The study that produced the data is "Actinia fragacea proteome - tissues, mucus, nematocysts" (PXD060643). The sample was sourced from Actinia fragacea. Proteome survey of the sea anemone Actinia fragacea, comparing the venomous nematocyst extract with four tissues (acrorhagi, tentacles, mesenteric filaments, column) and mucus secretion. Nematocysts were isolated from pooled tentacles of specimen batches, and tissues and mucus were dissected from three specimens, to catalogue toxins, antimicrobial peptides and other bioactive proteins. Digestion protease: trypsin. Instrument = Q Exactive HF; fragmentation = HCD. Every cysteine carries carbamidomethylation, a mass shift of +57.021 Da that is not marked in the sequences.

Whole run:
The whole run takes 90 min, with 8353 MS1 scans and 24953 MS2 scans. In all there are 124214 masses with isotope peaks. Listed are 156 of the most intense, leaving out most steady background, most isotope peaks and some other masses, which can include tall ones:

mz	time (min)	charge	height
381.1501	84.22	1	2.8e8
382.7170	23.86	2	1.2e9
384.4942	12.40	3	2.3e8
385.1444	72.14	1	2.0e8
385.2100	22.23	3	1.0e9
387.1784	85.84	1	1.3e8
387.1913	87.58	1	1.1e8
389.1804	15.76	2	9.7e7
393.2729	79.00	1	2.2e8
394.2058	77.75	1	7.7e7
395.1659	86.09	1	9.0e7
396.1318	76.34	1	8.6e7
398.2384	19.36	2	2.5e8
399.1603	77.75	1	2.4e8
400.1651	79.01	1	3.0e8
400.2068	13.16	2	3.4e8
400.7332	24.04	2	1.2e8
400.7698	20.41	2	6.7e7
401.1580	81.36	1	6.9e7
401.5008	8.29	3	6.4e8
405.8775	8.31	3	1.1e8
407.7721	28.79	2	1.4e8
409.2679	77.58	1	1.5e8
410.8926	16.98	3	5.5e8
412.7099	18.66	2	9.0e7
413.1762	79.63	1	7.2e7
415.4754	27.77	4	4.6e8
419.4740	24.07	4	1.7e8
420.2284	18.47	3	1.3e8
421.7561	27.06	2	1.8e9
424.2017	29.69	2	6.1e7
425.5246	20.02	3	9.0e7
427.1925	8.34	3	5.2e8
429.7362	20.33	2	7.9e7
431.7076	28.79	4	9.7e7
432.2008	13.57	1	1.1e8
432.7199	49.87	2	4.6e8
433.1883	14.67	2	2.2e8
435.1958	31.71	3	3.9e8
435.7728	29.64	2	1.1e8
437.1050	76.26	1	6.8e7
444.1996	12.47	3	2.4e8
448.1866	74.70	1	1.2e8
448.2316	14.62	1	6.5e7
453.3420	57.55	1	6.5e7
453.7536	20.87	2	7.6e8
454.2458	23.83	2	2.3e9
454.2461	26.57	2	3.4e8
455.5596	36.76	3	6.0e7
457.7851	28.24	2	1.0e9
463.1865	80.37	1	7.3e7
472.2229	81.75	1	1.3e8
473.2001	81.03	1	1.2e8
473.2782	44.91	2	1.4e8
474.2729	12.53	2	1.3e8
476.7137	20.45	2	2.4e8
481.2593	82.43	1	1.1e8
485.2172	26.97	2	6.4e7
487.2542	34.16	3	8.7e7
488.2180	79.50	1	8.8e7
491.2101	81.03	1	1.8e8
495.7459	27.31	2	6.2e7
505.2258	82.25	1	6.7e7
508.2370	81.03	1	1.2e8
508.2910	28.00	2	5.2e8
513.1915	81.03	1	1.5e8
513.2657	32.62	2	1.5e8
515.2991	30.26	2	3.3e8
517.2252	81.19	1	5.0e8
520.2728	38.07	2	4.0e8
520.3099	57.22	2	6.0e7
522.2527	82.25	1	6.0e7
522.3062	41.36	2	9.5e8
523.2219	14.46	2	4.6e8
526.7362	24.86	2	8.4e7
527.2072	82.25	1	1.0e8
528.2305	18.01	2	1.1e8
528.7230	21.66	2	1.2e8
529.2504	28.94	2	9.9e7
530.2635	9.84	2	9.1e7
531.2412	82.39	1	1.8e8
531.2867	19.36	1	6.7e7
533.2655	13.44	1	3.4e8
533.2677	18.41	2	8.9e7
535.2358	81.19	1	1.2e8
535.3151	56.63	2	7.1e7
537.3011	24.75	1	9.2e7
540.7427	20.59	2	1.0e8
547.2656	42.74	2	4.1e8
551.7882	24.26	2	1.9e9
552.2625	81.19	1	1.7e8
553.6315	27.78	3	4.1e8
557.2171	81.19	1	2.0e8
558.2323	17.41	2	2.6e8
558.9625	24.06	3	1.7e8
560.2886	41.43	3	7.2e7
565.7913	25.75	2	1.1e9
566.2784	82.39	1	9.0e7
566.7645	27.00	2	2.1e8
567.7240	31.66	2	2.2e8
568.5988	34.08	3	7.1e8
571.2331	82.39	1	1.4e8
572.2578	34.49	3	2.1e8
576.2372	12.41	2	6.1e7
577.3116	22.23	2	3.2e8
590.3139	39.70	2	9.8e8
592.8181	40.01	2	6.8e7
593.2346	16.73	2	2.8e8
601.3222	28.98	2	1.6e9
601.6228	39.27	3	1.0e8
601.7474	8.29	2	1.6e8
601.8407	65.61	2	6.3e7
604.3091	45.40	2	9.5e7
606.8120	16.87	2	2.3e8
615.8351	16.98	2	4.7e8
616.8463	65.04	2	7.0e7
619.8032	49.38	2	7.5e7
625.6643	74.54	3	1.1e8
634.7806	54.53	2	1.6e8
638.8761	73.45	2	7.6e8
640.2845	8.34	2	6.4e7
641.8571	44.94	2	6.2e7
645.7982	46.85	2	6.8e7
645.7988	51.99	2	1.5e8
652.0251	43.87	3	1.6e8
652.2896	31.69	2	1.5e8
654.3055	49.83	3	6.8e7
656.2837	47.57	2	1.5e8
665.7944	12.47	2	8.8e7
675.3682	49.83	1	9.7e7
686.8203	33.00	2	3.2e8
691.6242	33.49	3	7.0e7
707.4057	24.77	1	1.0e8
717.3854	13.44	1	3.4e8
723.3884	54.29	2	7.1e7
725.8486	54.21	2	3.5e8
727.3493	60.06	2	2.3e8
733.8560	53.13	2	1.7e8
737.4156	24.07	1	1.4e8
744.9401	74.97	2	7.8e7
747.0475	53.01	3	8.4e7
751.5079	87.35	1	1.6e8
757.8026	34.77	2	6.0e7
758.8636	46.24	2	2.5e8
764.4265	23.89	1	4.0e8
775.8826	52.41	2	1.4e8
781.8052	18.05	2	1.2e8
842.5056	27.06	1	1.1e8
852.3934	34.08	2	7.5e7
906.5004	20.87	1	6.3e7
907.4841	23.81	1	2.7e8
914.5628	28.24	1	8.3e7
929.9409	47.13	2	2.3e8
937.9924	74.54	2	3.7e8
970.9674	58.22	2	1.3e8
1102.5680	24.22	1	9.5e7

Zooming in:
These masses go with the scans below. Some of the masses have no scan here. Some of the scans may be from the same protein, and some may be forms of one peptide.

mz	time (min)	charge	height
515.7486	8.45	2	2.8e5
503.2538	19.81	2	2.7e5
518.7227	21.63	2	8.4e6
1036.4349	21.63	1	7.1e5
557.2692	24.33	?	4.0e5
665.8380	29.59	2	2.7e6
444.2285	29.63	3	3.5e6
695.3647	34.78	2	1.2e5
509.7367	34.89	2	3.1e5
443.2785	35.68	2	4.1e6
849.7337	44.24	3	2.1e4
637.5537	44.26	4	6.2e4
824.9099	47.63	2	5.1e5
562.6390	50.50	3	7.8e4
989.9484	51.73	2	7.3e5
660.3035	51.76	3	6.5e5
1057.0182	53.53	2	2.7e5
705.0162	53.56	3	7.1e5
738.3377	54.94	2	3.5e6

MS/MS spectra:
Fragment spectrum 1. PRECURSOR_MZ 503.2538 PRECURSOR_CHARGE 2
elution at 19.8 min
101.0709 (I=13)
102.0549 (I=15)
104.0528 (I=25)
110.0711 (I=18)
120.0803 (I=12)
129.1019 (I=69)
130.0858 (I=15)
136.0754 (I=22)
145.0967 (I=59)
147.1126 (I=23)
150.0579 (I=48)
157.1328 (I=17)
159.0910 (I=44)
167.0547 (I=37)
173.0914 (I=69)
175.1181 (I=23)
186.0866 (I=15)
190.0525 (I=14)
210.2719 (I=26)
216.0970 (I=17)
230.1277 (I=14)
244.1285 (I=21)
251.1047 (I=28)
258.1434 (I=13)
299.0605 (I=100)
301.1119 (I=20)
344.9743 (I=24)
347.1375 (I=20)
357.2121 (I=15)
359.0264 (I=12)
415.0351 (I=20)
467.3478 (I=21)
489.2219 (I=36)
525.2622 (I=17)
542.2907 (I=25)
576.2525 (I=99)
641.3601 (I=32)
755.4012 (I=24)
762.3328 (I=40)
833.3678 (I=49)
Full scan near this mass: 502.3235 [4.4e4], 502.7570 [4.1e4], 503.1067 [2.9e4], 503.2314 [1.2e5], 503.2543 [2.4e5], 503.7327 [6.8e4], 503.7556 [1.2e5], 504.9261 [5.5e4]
Sequences that fit: {"KLDGQVNTM": "99%"}
Protein: Myosin heavy chain, striated muscle-like isoform X1 (LOC116299520, A0A6P8IE54, Actinia tenebrosa)
Assignments:
- immonium Q, 101.0709
- immonium M, 104.0528
- y1, 150.0579
- y2, 251.1047
- y3-H2O, 347.1375
- b3, 357.2121
- b5-NH3, 525.2622
- b5, 542.2907
- b6, 641.3601
- b7, 755.4012

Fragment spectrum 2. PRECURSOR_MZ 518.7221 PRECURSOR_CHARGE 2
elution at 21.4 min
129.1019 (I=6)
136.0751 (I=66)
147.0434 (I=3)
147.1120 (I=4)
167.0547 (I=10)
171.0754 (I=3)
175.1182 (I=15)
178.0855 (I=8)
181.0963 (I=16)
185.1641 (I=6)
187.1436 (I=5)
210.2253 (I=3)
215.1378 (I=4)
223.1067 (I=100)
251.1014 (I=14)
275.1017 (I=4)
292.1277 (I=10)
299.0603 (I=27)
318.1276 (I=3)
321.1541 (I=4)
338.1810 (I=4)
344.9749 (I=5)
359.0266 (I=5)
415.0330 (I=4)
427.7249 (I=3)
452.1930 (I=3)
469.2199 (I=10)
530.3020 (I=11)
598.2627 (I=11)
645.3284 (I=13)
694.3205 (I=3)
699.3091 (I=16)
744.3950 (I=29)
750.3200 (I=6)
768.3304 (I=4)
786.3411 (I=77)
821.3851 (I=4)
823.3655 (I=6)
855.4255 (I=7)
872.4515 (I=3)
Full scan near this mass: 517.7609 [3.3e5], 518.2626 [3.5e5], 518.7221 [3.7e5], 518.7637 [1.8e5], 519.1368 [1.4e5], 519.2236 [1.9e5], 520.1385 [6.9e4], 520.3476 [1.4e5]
Sequences that fit: {"SYSTEMYR": "99%"}
Protein: Myosin heavy chain, striated muscle-like isoform X1 (LOC116299520, A0A6P8IE54, Actinia tenebrosa)
Assignments:
- immonium Y, 136.0751
- y1, 175.1182
- a2, 223.1067
- b2, 251.1014
- internal STE, 318.1276
- y2-NH3, 321.1541
- y2, 338.1810
- y3-NH3, 452.1930
- y3, 469.2199
- y4, 598.2627
- y5, 699.3091
- y6-H2O, 768.3304
- y6, 786.3411
Likely co-fragmented peptide: YQVDNLQR (2+, m/z 518.26): b2 292.1277, y4 530.3020, y5 645.3284, y6 744.3950, y7 872.4515

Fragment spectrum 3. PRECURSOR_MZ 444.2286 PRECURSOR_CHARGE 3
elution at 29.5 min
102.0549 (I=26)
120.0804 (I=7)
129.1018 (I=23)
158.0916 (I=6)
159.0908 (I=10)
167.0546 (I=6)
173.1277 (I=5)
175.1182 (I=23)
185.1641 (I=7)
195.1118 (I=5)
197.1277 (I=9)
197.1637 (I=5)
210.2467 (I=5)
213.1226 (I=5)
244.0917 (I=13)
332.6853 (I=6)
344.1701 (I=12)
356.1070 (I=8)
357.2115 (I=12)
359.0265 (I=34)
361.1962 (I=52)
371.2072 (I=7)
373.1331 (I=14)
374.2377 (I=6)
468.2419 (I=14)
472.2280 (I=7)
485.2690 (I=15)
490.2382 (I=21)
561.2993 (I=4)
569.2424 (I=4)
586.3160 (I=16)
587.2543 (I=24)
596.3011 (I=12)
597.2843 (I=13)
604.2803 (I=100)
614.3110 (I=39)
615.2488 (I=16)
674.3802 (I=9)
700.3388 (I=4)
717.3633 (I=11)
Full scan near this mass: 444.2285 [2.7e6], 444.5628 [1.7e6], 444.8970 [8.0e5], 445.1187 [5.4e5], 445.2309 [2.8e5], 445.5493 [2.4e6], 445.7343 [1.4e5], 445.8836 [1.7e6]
Sequences that fit: {"KIDQEINEWR": "99%"}
Protein: Myosin heavy chain, striated muscle-like isoform X1 (LOC116299520, A0A6P8IE54, Actinia tenebrosa)
Assignments:
- immonium E, 102.0549
- y1-NH3, 158.0916
- immonium W, 159.0908
- y1, 175.1182
- internal DQ, 244.0917
- y2-NH3, 344.1701
- b3, 357.2115
- y2, 361.1962
- internal DQE, 373.1331
- b4-NH3, 468.2419
- y3-H2O, 472.2280
- b4, 485.2690
- y3, 490.2382
- a5, 586.3160
- y4-NH3, 587.2543
- b5-H2O, 596.3011
- b5-NH3, 597.2843
- y4, 604.2803
- b5, 614.3110
- y5-NH3, 700.3388
- y5, 717.3633

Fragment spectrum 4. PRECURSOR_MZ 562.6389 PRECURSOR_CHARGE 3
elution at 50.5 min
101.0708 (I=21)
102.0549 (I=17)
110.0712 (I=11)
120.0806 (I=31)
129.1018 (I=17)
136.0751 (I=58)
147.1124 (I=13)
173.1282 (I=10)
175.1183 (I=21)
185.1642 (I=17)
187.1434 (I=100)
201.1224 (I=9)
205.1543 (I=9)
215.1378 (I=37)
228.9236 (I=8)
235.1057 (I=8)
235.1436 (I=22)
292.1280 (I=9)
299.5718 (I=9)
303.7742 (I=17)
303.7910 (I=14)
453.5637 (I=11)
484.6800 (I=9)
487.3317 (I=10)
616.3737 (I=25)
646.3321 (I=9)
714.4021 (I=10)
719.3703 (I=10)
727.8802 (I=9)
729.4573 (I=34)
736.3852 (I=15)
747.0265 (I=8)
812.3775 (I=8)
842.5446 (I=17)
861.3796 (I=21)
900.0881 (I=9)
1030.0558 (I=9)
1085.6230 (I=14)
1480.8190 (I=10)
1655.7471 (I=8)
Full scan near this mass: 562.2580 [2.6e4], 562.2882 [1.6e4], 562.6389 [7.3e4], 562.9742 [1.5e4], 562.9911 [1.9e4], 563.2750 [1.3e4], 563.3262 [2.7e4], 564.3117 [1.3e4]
Sequences that fit: {"TLEEQNELLEALKR": "99%"}
Protein: Myosin heavy chain, striated muscle-like isoform X1 (LOC116299520, A0A6P8IE54, Actinia tenebrosa)
Assignments:
- immonium Q, 101.0708
- immonium E, 102.0549
- y1, 175.1183
- a2, 187.1434
- b2, 215.1378
- y4, 487.3317
- y5, 616.3737
- y12-NH3^2, 727.8802
- y6, 729.4573
- y12^2, 736.3852
- y7, 842.5446
- y9, 1085.6230

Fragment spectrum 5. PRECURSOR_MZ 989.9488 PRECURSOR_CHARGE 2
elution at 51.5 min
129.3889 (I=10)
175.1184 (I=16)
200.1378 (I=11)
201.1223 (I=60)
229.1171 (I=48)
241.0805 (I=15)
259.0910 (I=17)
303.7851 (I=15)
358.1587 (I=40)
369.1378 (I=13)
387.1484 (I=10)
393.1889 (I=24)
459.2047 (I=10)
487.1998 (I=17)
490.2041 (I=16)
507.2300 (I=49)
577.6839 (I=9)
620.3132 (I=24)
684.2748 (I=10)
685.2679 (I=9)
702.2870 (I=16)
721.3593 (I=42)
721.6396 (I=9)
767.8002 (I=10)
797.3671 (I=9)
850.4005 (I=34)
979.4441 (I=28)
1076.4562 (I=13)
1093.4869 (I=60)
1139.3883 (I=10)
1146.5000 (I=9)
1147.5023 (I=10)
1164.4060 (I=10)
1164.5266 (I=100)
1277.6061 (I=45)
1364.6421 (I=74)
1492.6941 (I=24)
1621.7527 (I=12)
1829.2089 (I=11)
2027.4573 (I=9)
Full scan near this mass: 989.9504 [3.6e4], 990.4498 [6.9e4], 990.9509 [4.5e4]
Sequences that fit: {"DLEEQSLANEETINSMR": "99%"}
Protein: Myosin heavy chain, striated muscle-like isoform X1 (LOC116299520, A0A6P8IE54, Actinia tenebrosa)
Assignments:
- y1, 175.1184
- a2, 201.1223
- b2, 229.1171
- internal EE-H2O, 241.0805
- internal EE, 259.0910
- b3, 358.1587
- internal EEQ-H2O, 369.1378
- internal EEQ, 387.1484
- y3, 393.1889
- a4, 459.2047
- b4, 487.1998
- y4-NH3, 490.2041
- y4, 507.2300
- y5, 620.3132
- b6-H2O, 684.2748
- b6-NH3, 685.2679
- b6, 702.2870
- y6, 721.3593
- b7-H2O, 797.3671
- y7, 850.4005
- y8, 979.4441
- y9-NH3, 1076.4562
- y9, 1093.4869
- y10-NH3, 1147.5023
- y10, 1164.5266
- y11, 1277.6061
- y12, 1364.6421
- y13, 1492.6941

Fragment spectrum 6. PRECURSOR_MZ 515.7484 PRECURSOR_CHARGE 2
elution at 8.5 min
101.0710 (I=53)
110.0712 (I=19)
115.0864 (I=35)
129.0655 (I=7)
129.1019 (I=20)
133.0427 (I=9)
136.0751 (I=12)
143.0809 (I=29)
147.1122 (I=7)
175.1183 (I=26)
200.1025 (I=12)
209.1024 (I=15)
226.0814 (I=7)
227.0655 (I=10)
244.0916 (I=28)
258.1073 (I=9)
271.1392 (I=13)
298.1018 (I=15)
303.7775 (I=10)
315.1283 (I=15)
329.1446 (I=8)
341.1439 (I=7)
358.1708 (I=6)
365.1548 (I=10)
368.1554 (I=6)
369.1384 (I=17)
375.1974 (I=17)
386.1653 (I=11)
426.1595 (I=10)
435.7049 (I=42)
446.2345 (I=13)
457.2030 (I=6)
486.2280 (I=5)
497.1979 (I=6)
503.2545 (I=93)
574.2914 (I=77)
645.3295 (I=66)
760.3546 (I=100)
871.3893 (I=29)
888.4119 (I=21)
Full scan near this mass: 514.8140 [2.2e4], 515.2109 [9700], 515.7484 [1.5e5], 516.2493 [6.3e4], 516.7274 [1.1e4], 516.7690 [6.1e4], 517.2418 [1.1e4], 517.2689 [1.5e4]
Sequences that fit: {"AAQDAAGAAER": "99%"}
Protein: Myosin heavy chain, striated muscle-like isoform X1 (LOC116299520, A0A6P8IE54, Actinia tenebrosa)
Assignments:
- immonium Q, 101.0710
- a2, 115.0864
- internal AG, 129.0655
- b2, 143.0809
- y1, 175.1183
- internal AQ, 200.1025
- internal QD, 244.0916
- internal DAA, 258.1073
- b3, 271.1392
- internal AQD, 315.1283
- internal GAAE, 329.1446
- y3-NH3, 358.1708
- b4-H2O, 368.1554
- b4-NH3, 369.1384
- y3, 375.1974
- b4, 386.1653
- y9-H2O^2, 435.7049
- y4, 446.2345
- b5, 457.2030
- y5-NH3, 486.2280
- y5, 503.2545
- y6, 574.2914
- y7, 645.3295
- y8, 760.3546
- y9-NH3, 871.3893
- y9, 888.4119

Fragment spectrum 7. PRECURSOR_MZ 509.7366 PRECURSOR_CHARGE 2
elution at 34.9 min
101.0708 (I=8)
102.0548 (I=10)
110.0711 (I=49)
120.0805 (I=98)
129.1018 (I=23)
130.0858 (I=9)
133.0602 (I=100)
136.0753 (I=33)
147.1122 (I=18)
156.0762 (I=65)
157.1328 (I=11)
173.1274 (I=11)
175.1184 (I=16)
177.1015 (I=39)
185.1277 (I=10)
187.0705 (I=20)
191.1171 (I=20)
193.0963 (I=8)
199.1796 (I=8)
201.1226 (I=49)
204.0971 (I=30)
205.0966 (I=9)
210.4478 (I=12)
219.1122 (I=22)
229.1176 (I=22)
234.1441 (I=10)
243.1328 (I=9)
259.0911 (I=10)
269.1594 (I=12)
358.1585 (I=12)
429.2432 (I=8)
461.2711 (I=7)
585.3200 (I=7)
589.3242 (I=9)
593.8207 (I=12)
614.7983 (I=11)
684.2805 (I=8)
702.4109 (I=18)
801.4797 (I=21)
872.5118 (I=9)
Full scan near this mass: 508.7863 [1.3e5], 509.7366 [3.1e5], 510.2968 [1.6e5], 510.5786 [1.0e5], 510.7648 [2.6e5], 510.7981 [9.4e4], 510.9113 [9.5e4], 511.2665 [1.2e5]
Against scan 5, the neutral mass is about 960.42 Da lighter. Shared peaks include scan 5's b2 and b3. Shifted by that mass: that scan's y9 to 133.0602 (y1 here), y10 to 204.0971 (y2 here).
Sequences that fit: {"DLEEQSLAN": "98%"}
Protein: Myosin heavy chain, striated muscle-like isoform X1 (LOC116299520, A0A6P8IE54, Actinia tenebrosa)
Assignments:
- immonium Q, 101.0708
- immonium E, 102.0548
- y1, 133.0602
- y2-NH3, 187.0705
- a2, 201.1226
- y2, 204.0971
- b2, 229.1176
- b3, 358.1585
- b6-H2O, 684.2805

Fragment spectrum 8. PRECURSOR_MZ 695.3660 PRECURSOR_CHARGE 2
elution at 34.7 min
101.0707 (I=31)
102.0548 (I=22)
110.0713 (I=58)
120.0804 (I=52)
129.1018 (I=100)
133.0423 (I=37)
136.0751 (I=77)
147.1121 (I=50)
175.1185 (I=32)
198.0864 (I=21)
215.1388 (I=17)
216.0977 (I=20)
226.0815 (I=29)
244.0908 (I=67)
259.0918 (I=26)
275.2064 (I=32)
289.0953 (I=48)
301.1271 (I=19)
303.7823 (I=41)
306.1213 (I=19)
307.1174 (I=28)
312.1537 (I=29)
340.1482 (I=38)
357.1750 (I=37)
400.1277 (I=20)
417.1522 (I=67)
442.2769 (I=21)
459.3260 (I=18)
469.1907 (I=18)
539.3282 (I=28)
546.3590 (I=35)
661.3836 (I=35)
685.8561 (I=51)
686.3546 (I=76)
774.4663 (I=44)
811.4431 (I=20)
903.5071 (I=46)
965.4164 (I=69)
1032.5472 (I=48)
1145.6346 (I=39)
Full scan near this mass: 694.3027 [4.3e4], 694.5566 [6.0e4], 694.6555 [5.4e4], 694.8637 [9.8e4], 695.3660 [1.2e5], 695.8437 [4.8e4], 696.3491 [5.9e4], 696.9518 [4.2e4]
Sequences that fit: {"QDIEELDSALKK picked at isotope +1": "99%"}
Protein: Myosin heavy chain, striated muscle-like isoform X1 (LOC116299520, A0A6P8IE54, Actinia tenebrosa)
Assignments:
- a1, 101.0707
- immonium E, 102.0548
- y1-H2O, 129.1018
- y1, 147.1121
- a2, 216.0977
- b2-H2O, 226.0815
- b2, 244.0908
- internal EE, 259.0918
- y2, 275.2064
- b3-NH3, 340.1482
- b3, 357.1750
- y4, 459.3260
- b4-NH3, 469.1907
- y5, 546.3590
- y6, 661.3836
- p-H2O^2, 685.8561
- p-NH3^2, 686.3546
- y7, 774.4663
- y8, 903.5071
- y9, 1032.5472
- y10, 1145.6346

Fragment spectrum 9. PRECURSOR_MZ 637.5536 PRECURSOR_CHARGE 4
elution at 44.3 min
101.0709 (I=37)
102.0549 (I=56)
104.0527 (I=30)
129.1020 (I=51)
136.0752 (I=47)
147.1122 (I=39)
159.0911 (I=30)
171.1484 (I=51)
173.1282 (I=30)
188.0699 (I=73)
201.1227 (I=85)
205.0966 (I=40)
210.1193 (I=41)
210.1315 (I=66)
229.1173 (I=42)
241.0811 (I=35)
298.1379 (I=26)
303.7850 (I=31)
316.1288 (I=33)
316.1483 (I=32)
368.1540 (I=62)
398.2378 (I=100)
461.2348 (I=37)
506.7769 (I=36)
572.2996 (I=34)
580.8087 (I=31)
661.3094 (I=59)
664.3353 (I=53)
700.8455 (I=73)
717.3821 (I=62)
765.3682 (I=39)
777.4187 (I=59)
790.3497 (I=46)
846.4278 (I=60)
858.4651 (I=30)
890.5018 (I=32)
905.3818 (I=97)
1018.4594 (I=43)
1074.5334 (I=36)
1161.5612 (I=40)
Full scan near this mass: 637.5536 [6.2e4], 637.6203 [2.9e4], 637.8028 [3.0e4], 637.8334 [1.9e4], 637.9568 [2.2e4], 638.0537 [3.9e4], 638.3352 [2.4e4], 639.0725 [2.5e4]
Sequences that fit: {"RKLDGQVNTMQEELDEAENEAK": "90%"}
Protein: Myosin heavy chain, striated muscle-like isoform X1 (LOC116299520, A0A6P8IE54, Actinia tenebrosa)
Assignments:
- immonium Q, 101.0709
- immonium E, 102.0549
- immonium M, 104.0527
- y1-H2O, 129.1020
- y1, 147.1122
- y2-NH3, 201.1227
- y4, 461.2348
- b9^2, 506.7769
- b10^2, 572.2996
- y6, 661.3094
- b12^2, 700.8455
- b13^2, 765.3682
- y7, 790.3497
- y8, 905.3818
- y9, 1018.4594

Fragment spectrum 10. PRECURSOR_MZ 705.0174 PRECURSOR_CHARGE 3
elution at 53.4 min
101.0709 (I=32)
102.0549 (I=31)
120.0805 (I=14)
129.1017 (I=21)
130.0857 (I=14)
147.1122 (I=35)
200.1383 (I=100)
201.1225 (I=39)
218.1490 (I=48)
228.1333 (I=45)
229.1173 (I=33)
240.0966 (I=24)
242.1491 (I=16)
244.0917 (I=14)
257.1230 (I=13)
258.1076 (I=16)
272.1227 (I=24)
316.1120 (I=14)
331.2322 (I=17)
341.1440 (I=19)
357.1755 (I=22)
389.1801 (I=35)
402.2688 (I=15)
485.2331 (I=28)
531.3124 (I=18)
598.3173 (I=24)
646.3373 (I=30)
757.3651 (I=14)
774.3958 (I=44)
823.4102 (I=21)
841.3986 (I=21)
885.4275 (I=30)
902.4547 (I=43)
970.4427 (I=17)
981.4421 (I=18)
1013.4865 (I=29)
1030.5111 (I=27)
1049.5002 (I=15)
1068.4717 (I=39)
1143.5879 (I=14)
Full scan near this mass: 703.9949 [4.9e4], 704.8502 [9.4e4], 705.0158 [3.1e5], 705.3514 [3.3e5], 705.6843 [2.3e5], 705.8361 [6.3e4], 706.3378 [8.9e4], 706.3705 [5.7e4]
Sequences that fit: {"NIEQLNEELQQQDEAIAK": "99%"}
Protein: Myosin heavy chain, striated muscle-like isoform X1 (LOC116299520, A0A6P8IE54, Actinia tenebrosa)
Assignments:
- immonium Q, 101.0709
- immonium E, 102.0549
- y1-H2O, 129.1017
- y1-NH3, 130.0857
- y1, 147.1122
- a2, 200.1383
- y2-NH3, 201.1225
- y2, 218.1490
- b2, 228.1333
- internal EQ-H2O, 240.0966
- internal QL, 242.1491
- internal NE, 244.0917
- internal QQ, 257.1230
- internal EQ, 258.1076
- internal DEA, 316.1120
- y3, 331.2322
- b3, 357.1755
- y4, 402.2688
- b4, 485.2331
- y5, 531.3124
- b5, 598.3173
- y6, 646.3373
- y7-NH3, 757.3651
- y7, 774.3958
- b7, 841.3986
- y8-NH3, 885.4275
- y8, 902.4547
- b8, 970.4427
- y9-NH3, 1013.4865
- y9, 1030.5111
- y10, 1143.5879

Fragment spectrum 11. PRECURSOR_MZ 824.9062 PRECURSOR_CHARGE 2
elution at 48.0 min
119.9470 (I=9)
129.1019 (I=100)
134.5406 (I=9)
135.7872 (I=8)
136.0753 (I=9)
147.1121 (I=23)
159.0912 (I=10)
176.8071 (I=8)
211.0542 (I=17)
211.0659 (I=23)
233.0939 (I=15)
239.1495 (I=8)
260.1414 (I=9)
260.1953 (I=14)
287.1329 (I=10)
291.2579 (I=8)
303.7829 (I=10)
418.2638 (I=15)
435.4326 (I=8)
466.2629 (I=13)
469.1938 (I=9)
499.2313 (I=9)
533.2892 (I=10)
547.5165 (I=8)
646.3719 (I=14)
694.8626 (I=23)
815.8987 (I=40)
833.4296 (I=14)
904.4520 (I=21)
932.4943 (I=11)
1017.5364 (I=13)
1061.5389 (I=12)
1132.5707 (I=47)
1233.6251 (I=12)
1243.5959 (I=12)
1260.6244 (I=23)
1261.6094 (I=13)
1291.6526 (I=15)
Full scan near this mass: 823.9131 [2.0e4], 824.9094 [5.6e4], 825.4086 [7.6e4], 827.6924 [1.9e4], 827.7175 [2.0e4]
Sequences that fit: {"EMKQDIEELDSALK": "99%"}
Protein: Myosin heavy chain, striated muscle-like isoform X1 (LOC116299520, A0A6P8IE54, Actinia tenebrosa)
Assignments:
- y1-H2O, 129.1019
- y1, 147.1121
- a2, 233.0939
- internal MK, 260.1414
- y2, 260.1953
- y4, 418.2638
- b4-H2O, 499.2313
- y5, 533.2892
- y6, 646.3719
- y12^2, 694.8626
- p-H2O^2, 815.8987
- y8, 904.4520
- y9, 1017.5364
- y10, 1132.5707
- y11-NH3, 1243.5959
- y11, 1260.6244

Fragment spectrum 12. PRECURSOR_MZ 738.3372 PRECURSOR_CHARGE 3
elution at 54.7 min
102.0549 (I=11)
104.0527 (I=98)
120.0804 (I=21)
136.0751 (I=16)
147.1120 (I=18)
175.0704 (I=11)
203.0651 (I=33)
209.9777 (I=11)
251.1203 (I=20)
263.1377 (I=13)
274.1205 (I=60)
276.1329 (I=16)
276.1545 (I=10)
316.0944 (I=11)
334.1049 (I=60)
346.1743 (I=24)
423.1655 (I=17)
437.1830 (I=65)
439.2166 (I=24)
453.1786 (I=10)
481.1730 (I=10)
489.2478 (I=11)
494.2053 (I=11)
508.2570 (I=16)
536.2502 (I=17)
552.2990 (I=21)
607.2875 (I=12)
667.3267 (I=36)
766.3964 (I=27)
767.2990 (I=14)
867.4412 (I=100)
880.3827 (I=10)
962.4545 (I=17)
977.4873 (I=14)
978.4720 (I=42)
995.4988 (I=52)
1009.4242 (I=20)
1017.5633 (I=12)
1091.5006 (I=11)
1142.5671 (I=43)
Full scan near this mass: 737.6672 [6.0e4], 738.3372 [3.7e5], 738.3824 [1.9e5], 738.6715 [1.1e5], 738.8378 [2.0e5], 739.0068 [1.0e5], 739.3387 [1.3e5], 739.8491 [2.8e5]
Sequences that fit: {"KFESDCIELENN[+0.9840]VENLMK": "30%", "KFESDCIELEN[+0.9840]NVENLMK": "30%", "KFESDCIELENNVEN[+0.9840]LMK": "30%", "other": "10%"}
Too few site-determining ions to place the modification firmly.
Protein: Myosin heavy chain, striated muscle-like isoform X1 (LOC116299520, A0A6P8IE54, Actinia tenebrosa)
Assignments for the leading candidate:
- immonium E, 102.0549
- immonium M, 104.0527
- immonium F, 120.0804
- y1, 147.1120
- b6, 767.2990
- b7, 880.3827
- y8, 962.4545
- b8, 1009.4242
- y9, 1091.5006

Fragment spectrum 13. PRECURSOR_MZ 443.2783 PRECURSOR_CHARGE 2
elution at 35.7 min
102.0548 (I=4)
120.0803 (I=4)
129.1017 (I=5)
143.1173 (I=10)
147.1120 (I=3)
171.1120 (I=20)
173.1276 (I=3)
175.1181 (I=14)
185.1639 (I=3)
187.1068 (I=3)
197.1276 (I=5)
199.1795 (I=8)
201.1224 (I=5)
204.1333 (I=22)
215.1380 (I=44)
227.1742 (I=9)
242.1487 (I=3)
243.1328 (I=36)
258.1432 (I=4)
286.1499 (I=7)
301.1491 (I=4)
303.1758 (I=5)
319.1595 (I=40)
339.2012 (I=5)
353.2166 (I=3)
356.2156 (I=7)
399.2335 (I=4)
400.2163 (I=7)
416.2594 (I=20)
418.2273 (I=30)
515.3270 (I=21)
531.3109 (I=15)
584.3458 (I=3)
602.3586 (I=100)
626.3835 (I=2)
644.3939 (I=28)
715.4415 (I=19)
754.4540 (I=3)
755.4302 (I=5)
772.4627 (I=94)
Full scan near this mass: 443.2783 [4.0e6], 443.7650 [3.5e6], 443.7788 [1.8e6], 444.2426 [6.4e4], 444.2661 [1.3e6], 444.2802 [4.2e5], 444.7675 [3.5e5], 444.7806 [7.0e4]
Sequences that fit: {"IGISVIQR": "99%"}
Protein: Myosin heavy chain, striated muscle-like isoform X1 (LOC116299520, A0A6P8IE54, Actinia tenebrosa)
Assignments:
- a2, 143.1173
- b2, 171.1120
- internal IS-CO, 173.1276
- y1, 175.1181
- internal SV, 187.1068
- internal IS, 201.1224
- internal IQ, 242.1487
- internal GIS, 258.1432
- y2-NH3, 286.1499
- y2, 303.1758
- b4-H2O, 353.2166
- y3-NH3, 399.2335
- y3, 416.2594
- y4, 515.3270
- y5-H2O, 584.3458
- y5, 602.3586
- y6, 715.4415
- y7-H2O, 754.4540
- y7-NH3, 755.4302
- y7, 772.4627

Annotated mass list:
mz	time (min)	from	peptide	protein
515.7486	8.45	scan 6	AAQDAAGAAER	Myosin heavy chain, striated muscle-like isoform X1 (A0A6P8IE54)
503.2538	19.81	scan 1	KLDGQVNTM	Myosin heavy chain, striated muscle-like isoform X1 (A0A6P8IE54)
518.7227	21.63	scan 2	SYSTEMYR	Myosin heavy chain, striated muscle-like isoform X1 (A0A6P8IE54)
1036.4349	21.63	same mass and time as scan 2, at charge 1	SYSTEMYR	Myosin heavy chain, striated muscle-like isoform X1 (A0A6P8IE54)
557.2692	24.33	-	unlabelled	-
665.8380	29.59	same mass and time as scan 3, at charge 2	KIDQEINEWR	Myosin heavy chain, striated muscle-like isoform X1 (A0A6P8IE54)
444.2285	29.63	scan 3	KIDQEINEWR	Myosin heavy chain, striated muscle-like isoform X1 (A0A6P8IE54)
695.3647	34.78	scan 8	QDIEELDSALKK picked at isotope +1	Myosin heavy chain, striated muscle-like isoform X1 (A0A6P8IE54)
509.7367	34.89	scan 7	DLEEQSLAN	Myosin heavy chain, striated muscle-like isoform X1 (A0A6P8IE54)
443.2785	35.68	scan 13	IGISVIQR	Myosin heavy chain, striated muscle-like isoform X1 (A0A6P8IE54)
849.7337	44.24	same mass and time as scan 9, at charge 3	RKLDGQVNTMQEELDEAENEAK	Myosin heavy chain, striated muscle-like isoform X1 (A0A6P8IE54)
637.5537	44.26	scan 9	RKLDGQVNTMQEELDEAENEAK	Myosin heavy chain, striated muscle-like isoform X1 (A0A6P8IE54)
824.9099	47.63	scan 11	EMKQDIEELDSALK	Myosin heavy chain, striated muscle-like isoform X1 (A0A6P8IE54)
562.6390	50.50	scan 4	TLEEQNELLEALKR	Myosin heavy chain, striated muscle-like isoform X1 (A0A6P8IE54)
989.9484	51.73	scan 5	DLEEQSLANEETINSMR	Myosin heavy chain, striated muscle-like isoform X1 (A0A6P8IE54)
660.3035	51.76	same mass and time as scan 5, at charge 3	DLEEQSLANEETINSMR	Myosin heavy chain, striated muscle-like isoform X1 (A0A6P8IE54)
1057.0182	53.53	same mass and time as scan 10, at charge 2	NIEQLNEELQQQDEAIAK	Myosin heavy chain, striated muscle-like isoform X1 (A0A6P8IE54)
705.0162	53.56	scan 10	NIEQLNEELQQQDEAIAK	Myosin heavy chain, striated muscle-like isoform X1 (A0A6P8IE54)
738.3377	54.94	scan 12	KFESDCIELENN[+0.9840]VENLMK (site uncertain)	Myosin heavy chain, striated muscle-like isoform X1 (A0A6P8IE54)

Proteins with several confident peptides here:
- Scans 1, 2, 3, 4, 5, 6, 7, 8, 9, 10, 11, 12 and 13: 13 peptides of Myosin heavy chain, striated muscle-like isoform X1 (LOC116299520, A0A6P8IE54, Actinia tenebrosa). These scans cover residues 799-806, 939-953, 964-981, 1167-1183, 1438-1447, 1466-1473, 1477-1490, 1607-1624, 1718-1739 and 1761-1771 of its 1948 residues.